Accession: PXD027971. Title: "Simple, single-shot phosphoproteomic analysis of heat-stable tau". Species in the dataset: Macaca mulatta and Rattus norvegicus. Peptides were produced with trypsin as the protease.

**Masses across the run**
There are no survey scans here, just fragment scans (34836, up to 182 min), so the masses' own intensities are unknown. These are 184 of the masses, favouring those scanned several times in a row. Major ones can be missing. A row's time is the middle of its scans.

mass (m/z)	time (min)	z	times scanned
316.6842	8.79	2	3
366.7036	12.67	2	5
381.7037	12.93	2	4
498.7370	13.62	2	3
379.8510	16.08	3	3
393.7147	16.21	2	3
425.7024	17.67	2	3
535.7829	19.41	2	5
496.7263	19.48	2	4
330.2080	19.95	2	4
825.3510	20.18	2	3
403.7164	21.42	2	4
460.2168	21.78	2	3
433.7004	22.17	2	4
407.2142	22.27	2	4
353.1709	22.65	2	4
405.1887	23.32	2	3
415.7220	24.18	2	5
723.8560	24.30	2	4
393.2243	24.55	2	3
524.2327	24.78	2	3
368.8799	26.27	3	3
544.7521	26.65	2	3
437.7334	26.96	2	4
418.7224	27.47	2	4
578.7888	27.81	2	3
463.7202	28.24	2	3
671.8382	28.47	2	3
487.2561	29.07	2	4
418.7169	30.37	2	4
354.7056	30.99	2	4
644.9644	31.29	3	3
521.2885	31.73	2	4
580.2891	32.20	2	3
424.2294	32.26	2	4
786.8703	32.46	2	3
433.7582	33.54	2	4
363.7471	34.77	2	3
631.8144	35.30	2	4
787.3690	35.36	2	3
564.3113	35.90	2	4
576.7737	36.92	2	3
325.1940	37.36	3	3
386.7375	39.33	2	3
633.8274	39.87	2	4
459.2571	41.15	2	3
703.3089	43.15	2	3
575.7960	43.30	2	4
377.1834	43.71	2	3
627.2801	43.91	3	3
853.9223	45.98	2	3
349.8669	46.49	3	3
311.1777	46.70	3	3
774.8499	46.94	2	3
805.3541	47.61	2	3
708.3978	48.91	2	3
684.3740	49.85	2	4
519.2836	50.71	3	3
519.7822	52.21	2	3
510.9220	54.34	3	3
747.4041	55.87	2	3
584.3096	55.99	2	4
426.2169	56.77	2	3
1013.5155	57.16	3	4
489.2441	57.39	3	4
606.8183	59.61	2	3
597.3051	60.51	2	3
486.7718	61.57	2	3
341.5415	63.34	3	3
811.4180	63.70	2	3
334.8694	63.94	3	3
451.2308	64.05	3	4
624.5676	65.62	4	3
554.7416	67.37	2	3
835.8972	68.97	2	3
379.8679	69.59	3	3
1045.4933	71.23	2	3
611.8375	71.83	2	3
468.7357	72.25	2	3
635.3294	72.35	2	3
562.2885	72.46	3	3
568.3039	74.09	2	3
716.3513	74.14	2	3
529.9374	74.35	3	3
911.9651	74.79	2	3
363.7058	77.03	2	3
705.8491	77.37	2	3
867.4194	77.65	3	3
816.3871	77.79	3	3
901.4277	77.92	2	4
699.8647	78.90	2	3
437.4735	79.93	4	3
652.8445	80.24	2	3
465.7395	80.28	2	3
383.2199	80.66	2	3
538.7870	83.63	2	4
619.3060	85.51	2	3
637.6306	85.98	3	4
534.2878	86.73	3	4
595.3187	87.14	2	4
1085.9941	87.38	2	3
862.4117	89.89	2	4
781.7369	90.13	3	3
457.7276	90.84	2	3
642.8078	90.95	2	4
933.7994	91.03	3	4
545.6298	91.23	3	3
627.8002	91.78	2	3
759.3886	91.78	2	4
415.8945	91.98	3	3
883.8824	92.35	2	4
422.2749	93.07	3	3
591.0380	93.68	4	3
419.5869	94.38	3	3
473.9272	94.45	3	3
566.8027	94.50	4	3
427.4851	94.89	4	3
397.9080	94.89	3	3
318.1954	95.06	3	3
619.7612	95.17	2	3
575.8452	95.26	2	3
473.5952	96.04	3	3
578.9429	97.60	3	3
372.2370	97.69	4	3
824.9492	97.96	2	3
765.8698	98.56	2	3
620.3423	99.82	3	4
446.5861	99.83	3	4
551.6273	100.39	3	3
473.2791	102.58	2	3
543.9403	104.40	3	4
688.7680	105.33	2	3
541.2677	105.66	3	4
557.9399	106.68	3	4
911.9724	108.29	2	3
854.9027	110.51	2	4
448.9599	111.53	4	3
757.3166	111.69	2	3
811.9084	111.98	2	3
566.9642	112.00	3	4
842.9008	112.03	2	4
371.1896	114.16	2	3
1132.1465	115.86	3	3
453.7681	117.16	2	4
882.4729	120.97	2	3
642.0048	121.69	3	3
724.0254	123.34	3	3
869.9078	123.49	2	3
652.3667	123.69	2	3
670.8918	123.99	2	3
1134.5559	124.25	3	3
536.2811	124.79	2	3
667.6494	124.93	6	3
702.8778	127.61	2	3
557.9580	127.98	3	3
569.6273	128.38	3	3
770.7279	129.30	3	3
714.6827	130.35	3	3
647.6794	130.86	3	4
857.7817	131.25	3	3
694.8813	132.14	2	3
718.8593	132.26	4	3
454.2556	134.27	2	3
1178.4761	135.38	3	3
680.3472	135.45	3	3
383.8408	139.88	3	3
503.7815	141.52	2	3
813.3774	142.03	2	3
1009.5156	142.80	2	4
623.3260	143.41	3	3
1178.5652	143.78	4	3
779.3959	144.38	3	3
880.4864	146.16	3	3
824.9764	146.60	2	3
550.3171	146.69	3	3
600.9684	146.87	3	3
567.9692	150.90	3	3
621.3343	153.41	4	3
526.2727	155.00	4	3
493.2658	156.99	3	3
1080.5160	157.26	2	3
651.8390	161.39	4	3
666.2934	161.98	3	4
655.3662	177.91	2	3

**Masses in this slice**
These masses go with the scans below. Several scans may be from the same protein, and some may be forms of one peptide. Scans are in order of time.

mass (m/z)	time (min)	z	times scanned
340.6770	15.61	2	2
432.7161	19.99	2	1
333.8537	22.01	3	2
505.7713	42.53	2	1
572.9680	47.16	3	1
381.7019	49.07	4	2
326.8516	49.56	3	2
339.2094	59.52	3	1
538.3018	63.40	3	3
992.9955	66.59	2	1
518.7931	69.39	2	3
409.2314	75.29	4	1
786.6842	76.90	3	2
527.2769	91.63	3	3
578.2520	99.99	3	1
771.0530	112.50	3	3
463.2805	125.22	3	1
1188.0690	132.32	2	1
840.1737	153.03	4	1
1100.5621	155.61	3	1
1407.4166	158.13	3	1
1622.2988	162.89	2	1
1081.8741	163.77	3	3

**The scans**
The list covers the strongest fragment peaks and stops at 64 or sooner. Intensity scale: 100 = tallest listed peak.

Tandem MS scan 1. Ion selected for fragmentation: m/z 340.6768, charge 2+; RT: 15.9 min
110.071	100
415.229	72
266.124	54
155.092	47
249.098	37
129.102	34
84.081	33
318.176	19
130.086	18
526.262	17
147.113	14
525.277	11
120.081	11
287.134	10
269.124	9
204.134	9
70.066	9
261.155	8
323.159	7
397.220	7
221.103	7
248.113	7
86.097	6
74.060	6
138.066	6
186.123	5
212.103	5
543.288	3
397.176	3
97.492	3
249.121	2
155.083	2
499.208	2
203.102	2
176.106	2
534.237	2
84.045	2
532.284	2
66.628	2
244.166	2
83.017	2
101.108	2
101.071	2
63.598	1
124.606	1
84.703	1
Fragment annotation: y1 +K at 147.113, y2 +G at 204.134, y3 +G at 261.155, y4 +G at 318.176, y5 +P at 415.229, y6 +Q at 543.288, b2 +HQ at 266.124, b6 at 534.237, y1-H2O at 129.102, y1-NH3 at 130.086, y2-H2O at 186.123, y6-NH3 at 526.262, b2-H2O at 248.113, b2-NH3 at 249.098, internal PG at 155.083, internal PGG at 212.103, internal PGGG at 269.124, imm. P at 70.066, imm. Q-NH3 at 84.045, imm. K-NH3 at 84.081, imm. Q at 101.071, imm. K at 101.108, imm. H at 110.071
Peptide call: HQPGGGK
Probability correct: 99%
Could also be: nothing close

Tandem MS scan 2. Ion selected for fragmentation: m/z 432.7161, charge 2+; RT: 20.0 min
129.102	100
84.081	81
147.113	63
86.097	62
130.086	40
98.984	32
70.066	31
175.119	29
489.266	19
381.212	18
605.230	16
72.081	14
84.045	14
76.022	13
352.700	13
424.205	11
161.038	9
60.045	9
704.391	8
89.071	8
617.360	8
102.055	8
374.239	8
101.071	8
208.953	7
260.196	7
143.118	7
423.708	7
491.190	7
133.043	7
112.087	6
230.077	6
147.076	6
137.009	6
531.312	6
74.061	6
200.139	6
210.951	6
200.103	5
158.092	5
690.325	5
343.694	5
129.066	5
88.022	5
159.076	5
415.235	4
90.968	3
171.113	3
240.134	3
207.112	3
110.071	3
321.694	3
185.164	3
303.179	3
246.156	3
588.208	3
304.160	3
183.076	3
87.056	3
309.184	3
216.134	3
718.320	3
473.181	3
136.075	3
Fragment annotation: y1 +K at 147.113, y2 +I at 260.196, y3 +N at 374.239, y4 +D at 489.266, y5 +K at 617.360, y5²⁺ at 309.184, y6 +S at 704.391, y6²⁺ at 352.700, y7²⁺ +G at 381.212, b2 +CG at 161.038, b5 +SKD at 491.190, b6 +N at 605.230, b7 +I at 718.320, y1-H2O at 129.102, y1-NH3 at 130.086, y6-H2O²⁺ at 343.694, b5-H2O at 473.181, b6-NH3 at 588.208, a1 at 76.022, a2 at 133.043, a7 at 690.325, precursor-H2O²⁺ at 423.708, precursor-NH3²⁺ at 424.205, internal SK at 216.134, internal DN at 230.077, imm. S at 60.045, imm. K-NH3 at 84.081, imm. L/I at 86.097, imm. N at 87.056
Peptide call: CGSKDNIK
Probability correct: 99%
Could also be: nothing close

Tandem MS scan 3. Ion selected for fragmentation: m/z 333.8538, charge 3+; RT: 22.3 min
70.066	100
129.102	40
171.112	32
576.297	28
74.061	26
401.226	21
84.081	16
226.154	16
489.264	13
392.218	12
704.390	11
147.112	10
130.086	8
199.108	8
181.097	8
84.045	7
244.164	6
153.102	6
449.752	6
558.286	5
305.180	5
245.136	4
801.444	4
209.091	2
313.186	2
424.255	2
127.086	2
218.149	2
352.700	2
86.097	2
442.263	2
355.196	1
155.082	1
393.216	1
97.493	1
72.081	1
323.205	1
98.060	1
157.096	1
Fragment annotation: y1 +K at 147.112, y1²⁺ at 74.061, y2 +A at 218.149, y3 +S at 305.180, y4 +S at 392.218, y5 +P at 489.264, y5²⁺ at 245.136, y6 +S at 576.297, y7 +K at 704.390, y7²⁺ at 352.700, y8 +P at 801.444, y8²⁺ at 401.226, y9²⁺ +P at 449.752, b2 +TP at 199.108, b4 +PK at 424.255, y1-H2O at 129.102, y1-NH3 at 130.086, y6-H2O at 558.286, b2-H2O at 181.097, a2 at 171.112, internal PK at 226.154, internal PKS at 313.186, internal PPK at 323.205, imm. P at 70.066, imm. K-NH3 at 84.081
Peptide call: TPPKSPSSAK
Probability correct: 95%
Could also be: nothing close

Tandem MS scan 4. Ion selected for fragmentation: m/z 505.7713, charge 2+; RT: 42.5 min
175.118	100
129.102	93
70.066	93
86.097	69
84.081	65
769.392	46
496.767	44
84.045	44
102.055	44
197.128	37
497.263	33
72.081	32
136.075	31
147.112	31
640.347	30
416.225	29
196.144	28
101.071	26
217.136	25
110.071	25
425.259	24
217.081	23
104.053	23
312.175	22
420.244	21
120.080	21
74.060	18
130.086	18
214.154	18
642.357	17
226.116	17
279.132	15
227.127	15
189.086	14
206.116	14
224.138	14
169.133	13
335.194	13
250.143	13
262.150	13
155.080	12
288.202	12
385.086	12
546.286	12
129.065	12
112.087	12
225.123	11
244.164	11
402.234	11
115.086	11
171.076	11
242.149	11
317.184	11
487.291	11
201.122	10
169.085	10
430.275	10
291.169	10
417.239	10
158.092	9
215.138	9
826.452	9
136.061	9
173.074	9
Fragment annotation: y1 +R at 175.118, y2 +H at 312.175, y3 +L at 425.259, y5 +SQ at 640.347, y6 +E at 769.392, b2 +QL at 242.149, y1-NH3 at 158.092, b2-H2O at 224.138, b2-NH3 at 225.123, a1 at 101.071, a2 at 214.154, precursor-H2O²⁺ at 496.767, precursor-NH3²⁺ at 497.263, imm. E-H2O at 84.045, imm. L/I at 86.097, imm. E at 102.055, imm. H at 110.071, imm. R-NH3 at 112.087
Peptide call: QLESQLHR
Probability correct: 99%
Could also be: nothing close

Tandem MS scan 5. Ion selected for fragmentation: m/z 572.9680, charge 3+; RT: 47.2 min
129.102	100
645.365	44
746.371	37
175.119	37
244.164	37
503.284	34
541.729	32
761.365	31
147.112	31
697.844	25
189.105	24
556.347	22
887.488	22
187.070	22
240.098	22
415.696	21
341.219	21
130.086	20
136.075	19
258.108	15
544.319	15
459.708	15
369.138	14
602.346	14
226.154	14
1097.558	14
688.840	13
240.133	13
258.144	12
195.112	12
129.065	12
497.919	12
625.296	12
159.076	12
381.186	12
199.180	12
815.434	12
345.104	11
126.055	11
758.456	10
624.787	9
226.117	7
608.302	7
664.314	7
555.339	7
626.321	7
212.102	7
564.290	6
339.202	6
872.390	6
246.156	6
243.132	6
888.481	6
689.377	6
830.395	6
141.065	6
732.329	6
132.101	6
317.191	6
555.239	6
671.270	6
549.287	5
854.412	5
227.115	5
Fragment annotation: y1 +K at 147.112, y2 +P at 244.164, y3 +P at 341.219, y10 at 1097.558, y10²⁺ at 549.287, y13²⁺ +PAE at 697.844, y14²⁺ +P at 746.371, y14³⁺ at 497.919, b2 +KP at 226.154, b5²⁺ +PPA at 246.156, b13²⁺ at 688.840, y1-H2O at 129.102, y1-NH3 at 130.086
Peptide call: KPPPAEPTSERGEPPK
Probability correct: 90%
Could also be: nothing close

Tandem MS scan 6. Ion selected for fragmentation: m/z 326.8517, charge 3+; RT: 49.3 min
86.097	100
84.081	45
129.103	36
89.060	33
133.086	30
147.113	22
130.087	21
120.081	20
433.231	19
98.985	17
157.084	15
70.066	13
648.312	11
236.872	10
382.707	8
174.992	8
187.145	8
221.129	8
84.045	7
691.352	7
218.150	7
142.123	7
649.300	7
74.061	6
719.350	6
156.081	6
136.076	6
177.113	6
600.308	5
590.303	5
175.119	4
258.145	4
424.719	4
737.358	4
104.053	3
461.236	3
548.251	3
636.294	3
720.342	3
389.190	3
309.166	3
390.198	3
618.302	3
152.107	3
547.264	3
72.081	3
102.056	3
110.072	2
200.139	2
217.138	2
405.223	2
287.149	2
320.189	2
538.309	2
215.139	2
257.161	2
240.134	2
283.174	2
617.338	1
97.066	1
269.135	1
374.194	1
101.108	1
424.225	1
Fragment annotation: y1 +K at 147.113, y1²⁺ at 74.061, y2 +A at 218.150, y4 +EN at 461.236, y5 +R at 617.338, y6²⁺ +F at 382.707, y7²⁺ +T at 433.231, b2 +LT at 215.139, y1-H2O at 129.103, y1-NH3 at 130.087, y2-H2O at 200.139, y5-NH3 at 600.308, y6-NH3²⁺ at 374.194, y7-H2O²⁺ at 424.225, y7-NH3²⁺ at 424.719, a2 at 187.145, internal TFR at 405.223, internal FREN at 547.264, imm. E-H2O at 84.045, imm. K-NH3 at 84.081, imm. L/I at 86.097, imm. K at 101.108, imm. E at 102.056, imm. F at 120.081
Peptide call: LTFRENAK
Probability correct: 99%
Could also be: nothing close

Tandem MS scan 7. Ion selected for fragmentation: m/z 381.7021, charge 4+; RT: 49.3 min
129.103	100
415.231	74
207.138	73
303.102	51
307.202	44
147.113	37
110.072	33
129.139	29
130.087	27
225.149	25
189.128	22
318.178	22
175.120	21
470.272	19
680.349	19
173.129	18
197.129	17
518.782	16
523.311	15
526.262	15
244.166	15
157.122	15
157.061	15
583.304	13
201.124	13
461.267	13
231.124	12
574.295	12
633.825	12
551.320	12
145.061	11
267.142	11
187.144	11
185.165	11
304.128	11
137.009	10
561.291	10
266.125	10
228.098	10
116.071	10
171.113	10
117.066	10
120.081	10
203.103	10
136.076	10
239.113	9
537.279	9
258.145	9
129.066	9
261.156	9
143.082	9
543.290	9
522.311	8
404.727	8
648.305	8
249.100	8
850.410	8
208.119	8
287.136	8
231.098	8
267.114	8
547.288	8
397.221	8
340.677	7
Relative to scan 1, this peptide measures about 843.44 Da heavier. Recurring here: scan 1's y1, y3, y4, y5 and y6.
Fragment annotation: y1 +K at 147.113, y3 +GG at 261.156, y4 +G at 318.178, y5 +P at 415.231, y5²⁺ at 208.119, y6 +Q at 543.290, y7 +H at 680.349, y7²⁺ at 340.677, y8²⁺ +K at 404.727, y9²⁺ +L at 461.267, y10²⁺ +N(deam) at 518.782, y11²⁺ +E at 583.304, y12²⁺ +T at 633.825, b2 +IG at 171.113, b3 +S at 258.145, y1-H2O at 129.103, y1-NH3 at 130.087, y6-NH3 at 526.262, y11-H2O²⁺ at 574.295, imm. H at 110.072
Peptide call: IGSTEN(deam)LKHQPGGGK
Probability correct: 99%
Could also be: nothing close

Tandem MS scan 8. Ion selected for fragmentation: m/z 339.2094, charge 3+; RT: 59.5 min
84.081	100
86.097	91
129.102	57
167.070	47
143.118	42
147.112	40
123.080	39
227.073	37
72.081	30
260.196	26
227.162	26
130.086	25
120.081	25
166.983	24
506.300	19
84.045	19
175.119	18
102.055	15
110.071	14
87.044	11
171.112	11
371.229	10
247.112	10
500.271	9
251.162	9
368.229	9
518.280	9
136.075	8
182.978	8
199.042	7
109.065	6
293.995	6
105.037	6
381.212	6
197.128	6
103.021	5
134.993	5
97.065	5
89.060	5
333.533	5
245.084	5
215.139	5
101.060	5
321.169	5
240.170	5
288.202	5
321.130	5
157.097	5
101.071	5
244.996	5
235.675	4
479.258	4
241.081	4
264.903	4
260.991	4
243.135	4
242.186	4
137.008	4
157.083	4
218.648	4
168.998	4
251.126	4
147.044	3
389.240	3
Fragment annotation: y1 +K at 147.112, y2 +L at 260.196, y3 +E at 389.240, y4 +E at 518.280, b2²⁺ +KK at 129.102, y1-NH3 at 130.086, y2-H2O at 242.186, y3-H2O at 371.229, y4-H2O at 500.271, b2-NH3 at 240.170, b3-NH3 at 368.229, precursor-NH3³⁺ at 333.533, imm. E-H2O at 84.045, imm. K-NH3 at 84.081, imm. L/I at 86.097, imm. Q at 101.071, imm. E at 102.055
Peptide call: KKQIEELK
Probability correct: 99%
Could also be: nothing close

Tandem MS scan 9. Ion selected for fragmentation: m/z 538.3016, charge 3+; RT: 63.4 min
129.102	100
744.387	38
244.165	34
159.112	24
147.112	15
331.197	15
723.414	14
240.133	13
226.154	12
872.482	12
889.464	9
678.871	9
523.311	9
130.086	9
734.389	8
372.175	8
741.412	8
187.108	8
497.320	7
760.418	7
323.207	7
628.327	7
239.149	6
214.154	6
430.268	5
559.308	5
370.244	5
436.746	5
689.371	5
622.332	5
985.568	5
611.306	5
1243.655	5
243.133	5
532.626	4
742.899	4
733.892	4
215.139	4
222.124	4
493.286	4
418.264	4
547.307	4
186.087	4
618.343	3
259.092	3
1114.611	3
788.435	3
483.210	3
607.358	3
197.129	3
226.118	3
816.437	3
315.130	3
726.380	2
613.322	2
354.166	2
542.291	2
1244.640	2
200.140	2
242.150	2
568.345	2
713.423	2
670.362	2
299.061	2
Fragment annotation: y1 +K at 147.112, y2 +P at 244.165, y3 +S at 331.197, y4 +V at 430.268, y5 +E at 559.308, y7 +GQ at 744.387, y8 +K at 872.482, y8²⁺ at 436.746, y9 +L at 985.568, y9²⁺ at 493.286, y10 +E at 1114.611, y11 +E at 1243.655, y11²⁺ at 622.332, y12²⁺ +I at 678.871, y13²⁺ +Q at 742.899, b3 +KQI at 370.244, b5 +EE at 628.327, b6 +L at 741.412, b13²⁺ at 733.892, y1-H2O at 129.102, y1-NH3 at 130.086, y2-H2O at 226.154, y7-H2O at 726.380, y11-H2O²⁺ at 613.322, y12-NH3²⁺ at 670.362, y13-NH3²⁺ at 734.389, b2-H2O at 239.149, b2-NH3 at 240.133, b5-NH3 at 611.306, precursor-NH3³⁺ at 532.626, internal VS-CO at 159.112, internal GQ at 186.087, internal VS at 187.108, internal QI-CO at 214.154, internal IE-CO at 215.139, internal QI at 242.150, internal IE at 243.133, internal EE at 259.092, internal GQE at 315.130, internal IEE-H2O at 354.166, internal IEE at 372.175
Peptide call: KQIEELKGQEVSPK
Probability correct: 99%
Could also be: nothing close

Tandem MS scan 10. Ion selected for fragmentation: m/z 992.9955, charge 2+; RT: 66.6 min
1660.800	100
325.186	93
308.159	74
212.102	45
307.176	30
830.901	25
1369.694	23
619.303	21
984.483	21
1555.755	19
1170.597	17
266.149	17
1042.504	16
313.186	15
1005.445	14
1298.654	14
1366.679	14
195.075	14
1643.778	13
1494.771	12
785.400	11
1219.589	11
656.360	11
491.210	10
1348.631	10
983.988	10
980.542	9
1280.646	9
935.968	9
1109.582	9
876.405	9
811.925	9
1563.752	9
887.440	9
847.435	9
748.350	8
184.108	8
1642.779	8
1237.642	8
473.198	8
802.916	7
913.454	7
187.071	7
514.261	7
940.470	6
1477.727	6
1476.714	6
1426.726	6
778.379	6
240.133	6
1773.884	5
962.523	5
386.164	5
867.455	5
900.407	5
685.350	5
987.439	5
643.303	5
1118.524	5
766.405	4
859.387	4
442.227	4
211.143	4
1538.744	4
Fragment annotation: y5 at 491.210, y6 +K at 619.303, y7 +E at 748.350, y8 +Q at 876.405, y9 +E at 1005.445, y10 +I at 1118.524, y11 +T at 1219.589, y12 +E at 1348.631, y13 +K at 1476.714, y14 +S at 1563.752, y15 +P at 1660.800, y15²⁺ at 830.901, y16 +L at 1773.884, y16²⁺ at 887.440, y17²⁺ +P at 935.968, b2 +NP at 212.102, b3 +L at 325.186, b7 at 766.405, b8 +T at 867.455, b9 +I at 980.542, b10 +E at 1109.582, b11 +Q at 1237.642, b12 +E at 1366.679, b13 +K at 1494.771, b14²⁺ +Q at 811.925, b15²⁺ +A at 847.435, b17²⁺ +GE at 940.470, y5-H2O at 473.198, y8-NH3 at 859.387, y9-H2O at 987.439, y15-H2O at 1642.779, y15-NH3 at 1643.778, b2-NH3 at 195.075, b3-H2O at 307.176, b3-NH3 at 308.159, b9-H2O at 962.523, b14-H2O²⁺ at 802.916, a2 at 184.108, precursor-H2O²⁺ at 983.988, precursor-NH3²⁺ at 984.483, internal GE at 187.071, internal PL at 211.143, internal PSK at 313.186, internal QAGE at 386.164, internal PSKE at 442.227, internal QEKQ at 514.261, internal PSKETI at 656.360, y13 iso1 at 1477.727
Peptide call: NPLPSKETIEQEKQAGES
Probability correct: 99%
Could also be: nothing close

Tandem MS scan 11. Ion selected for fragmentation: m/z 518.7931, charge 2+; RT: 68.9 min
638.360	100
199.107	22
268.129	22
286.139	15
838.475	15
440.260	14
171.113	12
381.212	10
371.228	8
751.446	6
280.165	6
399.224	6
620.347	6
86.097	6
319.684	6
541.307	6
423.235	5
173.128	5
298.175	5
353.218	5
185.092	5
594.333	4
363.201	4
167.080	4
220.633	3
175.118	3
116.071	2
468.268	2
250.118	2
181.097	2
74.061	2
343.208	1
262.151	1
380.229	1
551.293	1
Fragment annotation: y1 +R at 175.118, y3 +PA at 343.208, y4 +P at 440.260, y5 +T at 541.307, y6 +P at 638.360, y6²⁺ at 319.684, y7 +L at 751.446, y8 +S at 838.475, y9²⁺ +P at 468.268, b2 +TP at 199.107, b3 +S at 286.139, b4 +L at 399.224, y4-NH3 at 423.235, y5-H2O²⁺ at 262.151, y6-H2O at 620.347, b2-H2O at 181.097, b3-H2O at 268.129, b4-H2O at 381.212, a1 at 74.061, a2 at 171.113, a4 at 371.228, internal PS-H2O at 167.080, internal PS at 185.092, internal PSL-H2O at 280.165, internal PSL at 298.175, imm. L/I at 86.097
Peptide call: TPSLPTPPAR
Probability correct: 99%
Could also be: nothing close

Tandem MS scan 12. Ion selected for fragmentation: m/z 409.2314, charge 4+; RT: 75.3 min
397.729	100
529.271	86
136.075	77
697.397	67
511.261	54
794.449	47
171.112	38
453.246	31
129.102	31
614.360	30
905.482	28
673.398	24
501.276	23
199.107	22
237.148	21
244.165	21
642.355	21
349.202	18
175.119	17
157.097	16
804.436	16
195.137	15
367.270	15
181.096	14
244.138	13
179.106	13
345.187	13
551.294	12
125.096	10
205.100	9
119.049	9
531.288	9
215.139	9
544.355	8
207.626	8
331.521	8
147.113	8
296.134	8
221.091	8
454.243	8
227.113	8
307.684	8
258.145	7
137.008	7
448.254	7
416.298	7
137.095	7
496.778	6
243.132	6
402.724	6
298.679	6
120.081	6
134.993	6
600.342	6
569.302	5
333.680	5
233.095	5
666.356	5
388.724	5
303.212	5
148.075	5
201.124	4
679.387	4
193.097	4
Fragment annotation: y1 +K at 147.113, y2 +P at 244.165, y5 +ARE at 600.342, y6 +P at 697.397, y6²⁺ at 349.202, y7 +P at 794.449, y7²⁺ at 397.729, y8²⁺ +T at 448.254, y9²⁺ +P at 496.778, y9³⁺ at 331.521, b2 +SR at 244.138, b3 +T at 345.187, b5 +PS at 529.271, b6 +L at 642.355, y1-H2O at 129.102, y6-H2O at 679.387, y7-H2O²⁺ at 388.724, b2-NH3 at 227.113, b5-H2O at 511.261, a5 at 501.276, a6 at 614.360, internal TP-CO at 171.112, internal TP-H2O at 181.096, internal TP at 199.107, internal SL at 201.124, internal PARE at 454.243, internal PPARE at 551.294
Peptide call: SRTPSLPTPPAREPK
Probability correct: 99%
Could also be: nothing close

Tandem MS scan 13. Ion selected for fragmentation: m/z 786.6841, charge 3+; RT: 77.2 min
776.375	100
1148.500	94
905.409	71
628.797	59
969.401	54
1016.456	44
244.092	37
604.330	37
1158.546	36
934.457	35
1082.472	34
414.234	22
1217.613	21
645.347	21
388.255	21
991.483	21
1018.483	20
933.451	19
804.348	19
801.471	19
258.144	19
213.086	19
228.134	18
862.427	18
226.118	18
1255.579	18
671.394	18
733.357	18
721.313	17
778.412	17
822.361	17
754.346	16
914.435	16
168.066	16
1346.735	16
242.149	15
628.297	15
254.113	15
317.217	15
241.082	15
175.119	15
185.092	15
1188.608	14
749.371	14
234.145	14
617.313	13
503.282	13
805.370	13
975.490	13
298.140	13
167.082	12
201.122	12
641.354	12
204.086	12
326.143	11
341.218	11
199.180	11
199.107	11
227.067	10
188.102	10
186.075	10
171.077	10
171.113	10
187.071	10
Fragment annotation: y3 +GLK at 317.217, y4 +A at 388.255, y5 +D at 503.282, y6 +T at 604.330, y8 +GD at 776.375, y9 +E at 905.409, y11 +DQ at 1148.500, b6 at 721.313, b7 +T at 822.361, b8 +M(ox) at 969.401, b9 +L at 1082.472, y10-NH3 at 1016.456, b2-H2O at 226.118, b7-H2O at 804.348, b9-CH4SO at 1018.483, internal AGL at 242.149, internal DAG at 244.092
Peptide call: KDQEGYTM(ox)LQDQEGDTDAGLK
Probability correct: 99%
Could also be: nothing close

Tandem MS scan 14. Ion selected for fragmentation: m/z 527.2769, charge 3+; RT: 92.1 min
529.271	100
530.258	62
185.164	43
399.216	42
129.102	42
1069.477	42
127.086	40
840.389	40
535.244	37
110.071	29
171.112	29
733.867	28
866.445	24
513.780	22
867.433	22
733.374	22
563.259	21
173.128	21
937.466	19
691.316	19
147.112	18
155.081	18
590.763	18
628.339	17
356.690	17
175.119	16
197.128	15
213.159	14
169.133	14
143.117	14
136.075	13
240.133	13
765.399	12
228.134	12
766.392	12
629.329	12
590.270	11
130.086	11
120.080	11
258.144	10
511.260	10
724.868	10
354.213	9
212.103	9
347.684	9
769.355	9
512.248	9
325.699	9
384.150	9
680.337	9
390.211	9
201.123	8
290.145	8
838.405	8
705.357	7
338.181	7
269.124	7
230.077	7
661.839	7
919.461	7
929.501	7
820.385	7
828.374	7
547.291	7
Fragment annotation: y1 +K at 147.112, y6 at 529.271, y7 +V at 628.339, y8 +H at 765.399, y9 +T at 866.445, y13²⁺ at 661.839, y14²⁺ +S at 705.357, y15²⁺ +G at 733.867, b2 +IG at 171.112, b3 +S at 258.144, y1-H2O at 129.102, y1-NH3 at 130.086, y6-NH3 at 512.248, b3-H2O at 240.133, a2 at 143.117, internal PGG at 212.103, internal PGGG at 269.124, internal THV at 338.181, imm. H at 110.071
Peptide call: IGSLDN(deam)ITHVPGGGNK
Probability correct: 45%
Could also be: IGSLDNITHVPGGGNK with an M+1 precursor, 30%
The 1 Da shift has two readings: isotope or deamidation.

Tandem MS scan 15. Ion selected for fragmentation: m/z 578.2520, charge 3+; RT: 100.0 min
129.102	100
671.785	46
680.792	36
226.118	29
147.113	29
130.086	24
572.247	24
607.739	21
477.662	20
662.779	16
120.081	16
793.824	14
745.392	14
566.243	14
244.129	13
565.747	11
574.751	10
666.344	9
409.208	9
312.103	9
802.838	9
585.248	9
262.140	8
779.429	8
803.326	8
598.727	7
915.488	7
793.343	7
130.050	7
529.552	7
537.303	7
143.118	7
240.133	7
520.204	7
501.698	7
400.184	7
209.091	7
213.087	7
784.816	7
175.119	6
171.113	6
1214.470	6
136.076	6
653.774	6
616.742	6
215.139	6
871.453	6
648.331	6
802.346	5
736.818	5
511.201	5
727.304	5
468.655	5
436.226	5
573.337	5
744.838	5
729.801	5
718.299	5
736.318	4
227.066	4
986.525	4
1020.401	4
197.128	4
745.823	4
Fragment annotation: y1 +K at 147.113, y2 +D at 262.140, y3 +F at 409.208, y4 +K at 537.303, y5 +E at 666.344, y6 +I at 779.429, b5²⁺ at 312.103, b8²⁺ +MAE at 477.662, b10²⁺ +IE at 598.727, b11²⁺ +K at 662.779, b12²⁺ +F at 736.318, b13²⁺ +D at 793.824, y1-H2O at 129.102, y1-NH3 at 130.086, y2-H2O at 244.129, y5-H2O at 648.331, b7-H3PO4 at 727.304, b11-H2O²⁺ at 653.774, b13-H3PO4²⁺ at 744.838, b13-H2O²⁺ at 784.816, precursor-H2O³⁺ at 572.247, imm. F at 120.081, b12²⁺ iso1 at 736.818
Peptide call: S(ph)DKPDMAEIEKFDK
Probability correct: 85%
Could also be: nothing close

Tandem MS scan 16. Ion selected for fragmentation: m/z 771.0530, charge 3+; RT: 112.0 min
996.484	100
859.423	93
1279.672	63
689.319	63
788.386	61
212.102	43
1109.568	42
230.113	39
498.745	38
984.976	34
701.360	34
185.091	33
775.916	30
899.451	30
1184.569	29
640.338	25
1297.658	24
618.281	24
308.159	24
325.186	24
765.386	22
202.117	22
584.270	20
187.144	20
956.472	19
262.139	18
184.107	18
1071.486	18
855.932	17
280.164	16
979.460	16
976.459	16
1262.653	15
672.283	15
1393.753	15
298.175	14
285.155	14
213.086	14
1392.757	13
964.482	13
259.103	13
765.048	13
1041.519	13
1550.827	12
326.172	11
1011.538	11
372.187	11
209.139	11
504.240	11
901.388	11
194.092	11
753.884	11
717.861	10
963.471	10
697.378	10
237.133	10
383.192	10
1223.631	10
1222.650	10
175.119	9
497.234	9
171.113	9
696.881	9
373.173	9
Fragment annotation: y2 +DK at 262.139, y4 +NQ at 504.240, y5 +N at 618.281, y6 +A at 689.319, y7 +V at 788.386, y8 +A at 859.423, y9 +H at 996.484, y9²⁺ at 498.745, y10 +I at 1109.568, y11 +L at 1222.650, y12 +G at 1279.672, y12²⁺ at 640.338, y13 +I at 1392.757, y13²⁺ at 696.881, y15 +GT at 1550.827, y15²⁺ at 775.916, y16²⁺ +C(cam) at 855.932, y17²⁺ +S at 899.451, y18²⁺ +N at 956.472, y19²⁺ +G at 984.976, y20²⁺ +I at 1041.519, b2 +QT at 230.113, y3-H2O at 372.187, y3-NH3 at 373.173, y9-NH3 at 979.460, y12-NH3 at 1262.653, y19-NH3²⁺ at 976.459, b2-H2O at 212.102, b2-NH3 at 213.086, b3-H2O at 325.186, b3-NH3 at 326.172, b4-NH3 at 383.192, b5-NH3 at 497.234, b6-NH3 at 584.270, b9-H2O at 901.388, b11-H2O at 1071.486, b12-H2O at 1184.569, b13-H2O at 1297.658, b14-H2O²⁺ at 717.861, a2 at 202.117, precursor-H2O³⁺ at 765.048, internal IG at 171.113, internal GNS at 259.103, internal IGN at 285.155, y13²⁺ iso1 at 697.378, precursor-H2O³⁺ iso1 at 765.386, y13 iso1 at 1393.753
Peptide call: QTIGNSC(cam)GTIGLIHAVANNQDK
Probability correct: 99%
Could also be: nothing close

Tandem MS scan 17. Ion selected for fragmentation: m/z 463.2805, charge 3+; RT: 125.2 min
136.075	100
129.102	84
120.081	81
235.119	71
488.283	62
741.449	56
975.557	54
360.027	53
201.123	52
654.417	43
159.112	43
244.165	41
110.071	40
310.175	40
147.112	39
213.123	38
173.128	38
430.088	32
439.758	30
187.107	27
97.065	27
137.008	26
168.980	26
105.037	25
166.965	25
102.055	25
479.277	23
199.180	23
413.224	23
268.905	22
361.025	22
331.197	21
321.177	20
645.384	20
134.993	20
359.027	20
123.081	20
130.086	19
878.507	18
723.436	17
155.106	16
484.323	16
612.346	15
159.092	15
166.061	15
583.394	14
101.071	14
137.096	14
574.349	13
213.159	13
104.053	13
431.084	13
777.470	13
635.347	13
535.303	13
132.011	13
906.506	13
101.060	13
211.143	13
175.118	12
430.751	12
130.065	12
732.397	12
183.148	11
Fragment annotation: y1 +K at 147.112, y2 +P at 244.165, y3 +S at 331.197, y6 +PLL at 654.417, y7 +S at 741.449, y8 +H at 878.507, y8²⁺ at 439.758, y9 +P at 975.557, y9²⁺ at 488.283, b2 +VS at 187.107, y1-H2O at 129.102, y1-NH3 at 130.086, y7-H2O at 723.436, y8-H2O²⁺ at 430.751, y9-H2O²⁺ at 479.277, a2 at 159.112, imm. H at 110.071
Peptide call: VSLLPHSPLLSPK
Probability correct: 99%
Could also be: nothing close

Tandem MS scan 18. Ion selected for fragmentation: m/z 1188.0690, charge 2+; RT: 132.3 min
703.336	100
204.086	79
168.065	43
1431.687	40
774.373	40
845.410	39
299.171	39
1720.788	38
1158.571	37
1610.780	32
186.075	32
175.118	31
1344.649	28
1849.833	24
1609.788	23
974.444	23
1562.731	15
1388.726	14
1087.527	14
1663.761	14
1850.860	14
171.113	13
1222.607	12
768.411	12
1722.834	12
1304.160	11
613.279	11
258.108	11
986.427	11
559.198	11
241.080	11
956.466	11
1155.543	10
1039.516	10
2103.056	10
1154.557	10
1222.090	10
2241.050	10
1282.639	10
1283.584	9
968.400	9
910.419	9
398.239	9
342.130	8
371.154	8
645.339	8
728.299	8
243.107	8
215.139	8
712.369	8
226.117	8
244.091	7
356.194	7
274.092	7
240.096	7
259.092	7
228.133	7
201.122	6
Fragment annotation: y1 +R at 175.118, y6 at 703.336, y7 +A at 774.373, y8 +A at 845.410, y9 +E at 974.444, y10 +L at 1087.527, y11 +A at 1158.571, y12 +W at 1344.649, y13 +S at 1431.687, y14 +M at 1562.731, y15 +T at 1663.761, y16 +G at 1720.788, y17 +E at 1849.833, b2 +GL at 171.113, b3 +Q at 299.171, b4 +V at 398.239, b7 +QEG at 712.369, internal PQ at 226.117, internal QV at 228.133, internal QE-H2O at 240.096, internal QE at 258.108, internal QVQ at 356.194
Peptide call: GLQVQEGTMSWALEAAPQTSDR
Probability correct: 99%
Could also be: nothing close

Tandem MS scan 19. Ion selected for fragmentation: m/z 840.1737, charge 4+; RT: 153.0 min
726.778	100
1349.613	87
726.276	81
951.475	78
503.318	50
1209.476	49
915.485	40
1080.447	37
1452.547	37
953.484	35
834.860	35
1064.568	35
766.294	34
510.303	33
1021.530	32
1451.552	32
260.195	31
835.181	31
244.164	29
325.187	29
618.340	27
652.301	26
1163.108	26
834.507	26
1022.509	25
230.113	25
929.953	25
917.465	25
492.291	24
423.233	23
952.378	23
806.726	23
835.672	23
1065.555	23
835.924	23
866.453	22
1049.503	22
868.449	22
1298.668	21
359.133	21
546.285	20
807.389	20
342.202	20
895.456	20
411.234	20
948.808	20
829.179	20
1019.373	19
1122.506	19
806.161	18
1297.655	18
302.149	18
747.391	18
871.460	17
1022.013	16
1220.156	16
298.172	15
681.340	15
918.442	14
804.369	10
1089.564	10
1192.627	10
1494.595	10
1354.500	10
Fragment annotation: y2 +LK at 260.195, y5 +GSV at 503.318, y6 +D at 618.340, y7 +E at 747.391, y9 +GF at 951.475, y10 +L at 1064.568, y17²⁺ at 917.465, y19²⁺ +HA at 1021.530, y19³⁺ at 681.340, y22²⁺ +GLI at 1163.108, y25²⁺ +GTI at 1298.668, b2 +QT at 230.113, b3-H2O at 325.187, b25-NH3²⁺ at 1297.655, precursor-H2O⁴⁺ at 835.672, precursor-NH3⁴⁺ at 835.924
Peptide call: QTIGN(deam)SC(cam)GTIGLIHAVANNQDKLGFEDGSVLK
Probability correct: 35%
Could also be: QTIGNSC(cam)GTIGLIHAVANN(deam)QDKLGFEDGSVLK, 15%; QTIGNSC(cam)GTIGLIHAVAN(deam)NQDKLGFEDGSVLK, 15%; QTIGNSC(cam)GTIGLIHAVANNQDKLGFEDGSVLK with an M+1 precursor, 5%

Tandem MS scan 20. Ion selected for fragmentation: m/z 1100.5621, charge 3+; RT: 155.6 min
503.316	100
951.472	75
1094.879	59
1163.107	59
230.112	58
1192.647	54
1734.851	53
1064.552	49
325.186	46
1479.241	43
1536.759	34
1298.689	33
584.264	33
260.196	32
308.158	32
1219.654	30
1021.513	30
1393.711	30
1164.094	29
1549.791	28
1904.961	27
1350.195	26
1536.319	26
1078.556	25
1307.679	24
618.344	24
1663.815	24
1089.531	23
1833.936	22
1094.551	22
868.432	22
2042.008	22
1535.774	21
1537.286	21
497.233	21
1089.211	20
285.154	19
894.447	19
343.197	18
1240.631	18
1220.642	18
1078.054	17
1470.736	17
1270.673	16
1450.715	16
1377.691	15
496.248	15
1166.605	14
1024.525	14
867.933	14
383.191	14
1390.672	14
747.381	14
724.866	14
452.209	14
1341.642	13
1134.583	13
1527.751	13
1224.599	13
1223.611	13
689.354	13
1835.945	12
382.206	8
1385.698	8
Relative to scan 16, this peptide measures about 988.53 Da heavier. The peaks in common include scan 16's b2. Shifted by that mass, divided by the ion's charge: that scan's y12²⁺ to 1134.583 (y21²⁺ here), y16²⁺ to 1350.195 (y26²⁺ here), y17²⁺ to 1393.711 (y27²⁺ here), y18²⁺ to 1450.715 (y28²⁺ here), y19²⁺ to 1479.241 (y29²⁺ here).
Fragment annotation: y2 +LK at 260.196, y5 +GSV at 503.316, y6 +D at 618.344, y7 +E at 747.381, y8 +F at 894.447, y9 +G at 951.472, y10 +L at 1064.552, y11 +K at 1192.647, y12 +D at 1307.679, y14 +NQ at 1549.791, y15 +N at 1663.815, y16 +A at 1734.851, y16²⁺ at 867.933, y17 +V at 1833.936, y18 +A at 1904.961, y19 +H at 2042.008, y19²⁺ at 1021.513, y20²⁺ +I at 1078.054, y21²⁺ +L at 1134.583, y22²⁺ +G at 1163.107, y23²⁺ +I at 1219.654, y25²⁺ +GT at 1298.689, y26²⁺ +C at 1350.195, y27²⁺ +S at 1393.711, y28²⁺ +N at 1450.715, y29²⁺ +G at 1479.241, y30²⁺ +I at 1535.774, b2 +QT at 230.112, b3 +I at 343.197, b26²⁺ at 1341.642, y29-NH3²⁺ at 1470.736, b3-H2O at 325.186, b4-H2O at 382.206, b4-NH3 at 383.191, b5-H2O at 496.248, b5-NH3 at 497.233, b6-NH3 at 584.264, b13-H2O at 1240.631, b14-H2O at 1377.691, b14-H2O²⁺ at 689.354, b15-H2O²⁺ at 724.866, b23-NH3²⁺ at 1166.605, b27-NH3²⁺ at 1390.672, precursor-H2O³⁺ at 1094.551, precursor-NH3³⁺ at 1094.879, internal IGN at 285.154, y16²⁺ iso1 at 868.432, y20²⁺ iso1 at 1078.556
Peptide call: QTIGNSCGTIGLIHAVANNQDKLGFEDGSVLK
Probability correct: 99%
Could also be: nothing close

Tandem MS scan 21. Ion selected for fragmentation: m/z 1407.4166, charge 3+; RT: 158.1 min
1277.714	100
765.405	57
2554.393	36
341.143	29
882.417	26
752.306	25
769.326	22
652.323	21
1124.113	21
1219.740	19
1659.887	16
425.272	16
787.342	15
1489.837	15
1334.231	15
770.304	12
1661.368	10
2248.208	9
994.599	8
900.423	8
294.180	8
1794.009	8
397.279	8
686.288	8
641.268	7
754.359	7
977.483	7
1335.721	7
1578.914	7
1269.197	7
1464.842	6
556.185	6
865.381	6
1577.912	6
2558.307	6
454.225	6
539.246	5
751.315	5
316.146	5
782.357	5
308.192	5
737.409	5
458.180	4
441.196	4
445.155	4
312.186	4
Fragment annotation: y10 at 994.599, y12 +PK at 1219.740, y15 +SSA at 1464.842, y16 +L at 1577.912, y18 +TD at 1794.009, y22²⁺ at 1124.113, y25 +PPL at 2554.393, y25²⁺ at 1277.714, y26²⁺ +I at 1334.231, y29²⁺ +PTI at 1489.837, y32²⁺ +PQD at 1659.887, b4 at 458.180, b6 +DL at 686.288, b7 +T at 787.342, b8 +L at 900.423, b31²⁺ at 1661.368, y25-NH3²⁺ at 1269.197, b5-NH3 at 556.185, b7-H2O at 769.326, b7-NH3 at 770.304, b8-H2O at 882.417, internal TLP-H2O at 294.180, internal IPP at 308.192, internal TLP at 312.186, internal DLS at 316.146, internal PQD at 341.143, internal LTLP at 425.272, internal AEED at 445.155, internal LPQD at 454.225, internal PQDPTI at 652.323, y16 iso1 at 1578.914
Peptide call: QAEEDLTLPQDPTIIPPLPLQDTDLSSAPKPVAAATIVPR with an M+2 precursor
Probability correct: 80%
Could also be: QAEEDLTLPQ(deam)DPTIIPPLPLQDTDLSSAPKPVAAATIVPR with an M+1 precursor, 5%
The 1 Da shift has two readings: isotope or deamidation.

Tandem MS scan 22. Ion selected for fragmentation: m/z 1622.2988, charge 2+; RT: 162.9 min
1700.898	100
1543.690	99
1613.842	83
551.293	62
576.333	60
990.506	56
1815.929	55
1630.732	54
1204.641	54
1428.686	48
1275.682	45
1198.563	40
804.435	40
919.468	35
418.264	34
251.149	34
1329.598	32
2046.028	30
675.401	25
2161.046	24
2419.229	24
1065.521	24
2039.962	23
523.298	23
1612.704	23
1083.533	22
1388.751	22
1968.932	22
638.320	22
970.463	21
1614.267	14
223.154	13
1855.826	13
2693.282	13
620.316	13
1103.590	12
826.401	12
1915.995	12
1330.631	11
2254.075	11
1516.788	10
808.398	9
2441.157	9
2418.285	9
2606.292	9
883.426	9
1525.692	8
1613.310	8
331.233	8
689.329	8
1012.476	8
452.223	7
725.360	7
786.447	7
Fragment annotation: y3 +LAK at 331.233, y4 +S at 418.264, y6 +SA at 576.333, y7 +V at 675.401, y8 +E at 804.435, y9 +D at 919.468, y10 +A at 990.506, y11 +L at 1103.590, y12 +T at 1204.641, y13 +A at 1275.682, y14 +L at 1388.751, y17 +SPQ at 1700.898, y18 +D at 1815.929, y20 +MV at 2046.028, y21 +D at 2161.046, y26 at 2606.292, y27 +S at 2693.282, b2 +HL at 251.149, b4 +SN at 452.223, b5 +V at 551.293, b6 +S at 638.320, b7 +S at 725.360, b8 +T at 826.401, b9 +G at 883.426, b10 +S at 970.463, b11 +I at 1083.533, b12 +D at 1198.563, b13 +M at 1329.598, b14 +V at 1428.686, b15 +D at 1543.690, b16 +S at 1630.732, b18 +PQ at 1855.826, b19 +L at 1968.932, b20 +A at 2039.962, b22 +TL at 2254.075, y8-H2O at 786.447, b6-H2O at 620.316, b8-H2O at 808.398, b11-H2O at 1065.521, b15-H2O at 1525.692, b16-H2O at 1612.704, a2 at 223.154, a5 at 523.298, precursor-H2O²⁺ at 1613.310
Peptide call: HLSNVSSTGSIDMVDSPQLATLADEVSASLAK
Probability correct: 99%
Could also be: nothing close

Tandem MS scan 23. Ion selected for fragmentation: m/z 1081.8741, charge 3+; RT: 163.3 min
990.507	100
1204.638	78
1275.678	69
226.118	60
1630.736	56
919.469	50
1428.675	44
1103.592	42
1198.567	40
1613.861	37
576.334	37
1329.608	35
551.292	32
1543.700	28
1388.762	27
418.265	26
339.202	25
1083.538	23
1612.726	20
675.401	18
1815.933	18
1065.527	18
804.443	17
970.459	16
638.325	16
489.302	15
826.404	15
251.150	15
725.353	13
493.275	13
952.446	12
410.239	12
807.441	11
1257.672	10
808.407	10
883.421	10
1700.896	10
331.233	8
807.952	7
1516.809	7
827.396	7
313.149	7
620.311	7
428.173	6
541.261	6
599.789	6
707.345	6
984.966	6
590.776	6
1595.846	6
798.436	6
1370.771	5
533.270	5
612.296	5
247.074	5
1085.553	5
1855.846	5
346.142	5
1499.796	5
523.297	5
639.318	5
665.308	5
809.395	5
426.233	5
Same neutral mass as scan 22, in a different charge state and at about the same time. Recurring here: scan 22's y9, y10, y11, y12, y13, y14, y17 and y18.
Fragment annotation: y3 +LAK at 331.233, y4 +S at 418.265, y5 +A at 489.302, y6 +S at 576.334, y7 +V at 675.401, y8 +E at 804.443, y9 +D at 919.469, y10 +A at 990.507, y11 +L at 1103.592, y12 +T at 1204.638, y13 +A at 1275.678, y14 +L at 1388.762, y15 +Q at 1516.809, y16 +P at 1613.861, y16²⁺ at 807.441, y17 +S at 1700.896, y18 +D at 1815.933, b2 +HL at 251.150, b5 +SNV at 551.292, b6 +S at 638.325, b7 +S at 725.353, b8 +T at 826.404, b9 +G at 883.421, b10 +S at 970.459, b11 +I at 1083.538, b12 +D at 1198.567, b12²⁺ at 599.789, b13 +M at 1329.608, b13²⁺ at 665.308, b14 +V at 1428.675, b15 +D at 1543.700, b16 +S at 1630.736, b18 +PQ at 1855.846, b19²⁺ +L at 984.966, y13-H2O at 1257.672, y15-NH3 at 1499.796, y16-H2O at 1595.846, y16-H2O²⁺ at 798.436, b6-H2O at 620.311, b7-H2O at 707.345, b10-H2O at 952.446, b11-H2O at 1065.527, b11-H2O²⁺ at 533.270, b12-H2O²⁺ at 590.776, b16-H2O at 1612.726, a5 at 523.297, internal PQ at 226.118, internal DM at 247.074, internal SPQ at 313.149, internal PQL at 339.202, internal DMV at 346.142, internal PQLA at 410.239, internal SPQL at 426.233, internal DSPQ at 428.173
Peptide call: HLSNVSSTGSIDMVDSPQLATLADEVSASLAK
Probability correct: 99%
Could also be: nothing close

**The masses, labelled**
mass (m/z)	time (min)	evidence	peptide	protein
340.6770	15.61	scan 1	HQPGGGK	MAPT
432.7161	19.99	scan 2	CGSKDNIK	MAPT (or a close relative)
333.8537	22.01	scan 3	TPPKSPSSAK	MAPT
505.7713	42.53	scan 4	QLESQLHR	Dmd (or a close relative)
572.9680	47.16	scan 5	KPPPAEPTSERGEPPK	MAPT
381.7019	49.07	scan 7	IGSTEN(deam)LKHQPGGGK	MAPT
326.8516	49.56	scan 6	LTFRENAK	MAPT
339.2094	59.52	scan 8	KKQIEELK	UCHL1
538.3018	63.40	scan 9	KQIEELKGQEVSPK	UCHL1
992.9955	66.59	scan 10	NPLPSKETIEQEKQAGES	Tmsb4x
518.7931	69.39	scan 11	TPSLPTPPAR	MAPT
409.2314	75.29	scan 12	SRTPSLPTPPAREPK	MAPT
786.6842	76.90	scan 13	KDQEGYTM(ox)LQDQEGDTDAGLK	MAPT
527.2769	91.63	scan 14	IGSLDN(deam)ITHVPGGGNK (only a guess)	MAPT, if the peptide is right
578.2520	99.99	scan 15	S(ph)DKPDMAEIEKFDK	Tmsb4x
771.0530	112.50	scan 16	QTIGNSC(cam)GTIGLIHAVANNQDK	UCHL1
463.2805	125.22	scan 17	VSLLPHSPLLSPK	NACAD
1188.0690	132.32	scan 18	GLQVQEGTMSWALEAAPQTSDR	NACAD
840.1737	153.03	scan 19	QTIGN(deam)SC(cam)GTIGLIHAVANNQDKLGFEDGSVLK (only a guess)	UCHL1, if the peptide is right
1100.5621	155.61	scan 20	QTIGNSCGTIGLIHAVANNQDKLGFEDGSVLK	UCHL1
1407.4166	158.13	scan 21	QAEEDLTLPQDPTIIPPLPLQDTDLSSAPKPVAAATIVPR with an M+2 precursor (uncertain)	NACAD
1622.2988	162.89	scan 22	HLSNVSSTGSIDMVDSPQLATLADEVSASLAK	MAPT
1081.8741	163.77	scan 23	HLSNVSSTGSIDMVDSPQLATLADEVSASLAK	MAPT

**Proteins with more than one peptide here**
- Scans 1, 2, 3, 5, 6, 7, 11, 12, 13, 22 and 23: 10 peptides of Microtubule-associated protein tau (MAPT, P57786). These scans cover residues 24-44, 193-208, 228-242, 249-258, 278-292, 309-316, 394-401 and 425-456 of its 459 residues. 1 of the peptides could also come from a close relative. Scan 14 may belong here too.
- Scans 8, 9, 16 and 20: 4 peptides of Ubiquitin carboxyl-terminal hydrolase (UCHL1, A0A1D5RBB0). These scans cover residues 184-198 and 204-235 of its 343 residues. Scan 19 may belong here too.
- Scans 10 and 15: 2 peptides of Thymosin beta-4 (Tmsb4x, P62329, Rattus norvegicus). These scans cover residues 2-15 and 27-44 of its 44 residues.
- Scans 17, 18 and 21: 3 peptides of NAC alpha domain containing (NACAD, A0A1D5RG26). These scans cover residues 432-453, 868-907 and 1358-1370 of its 1623 residues.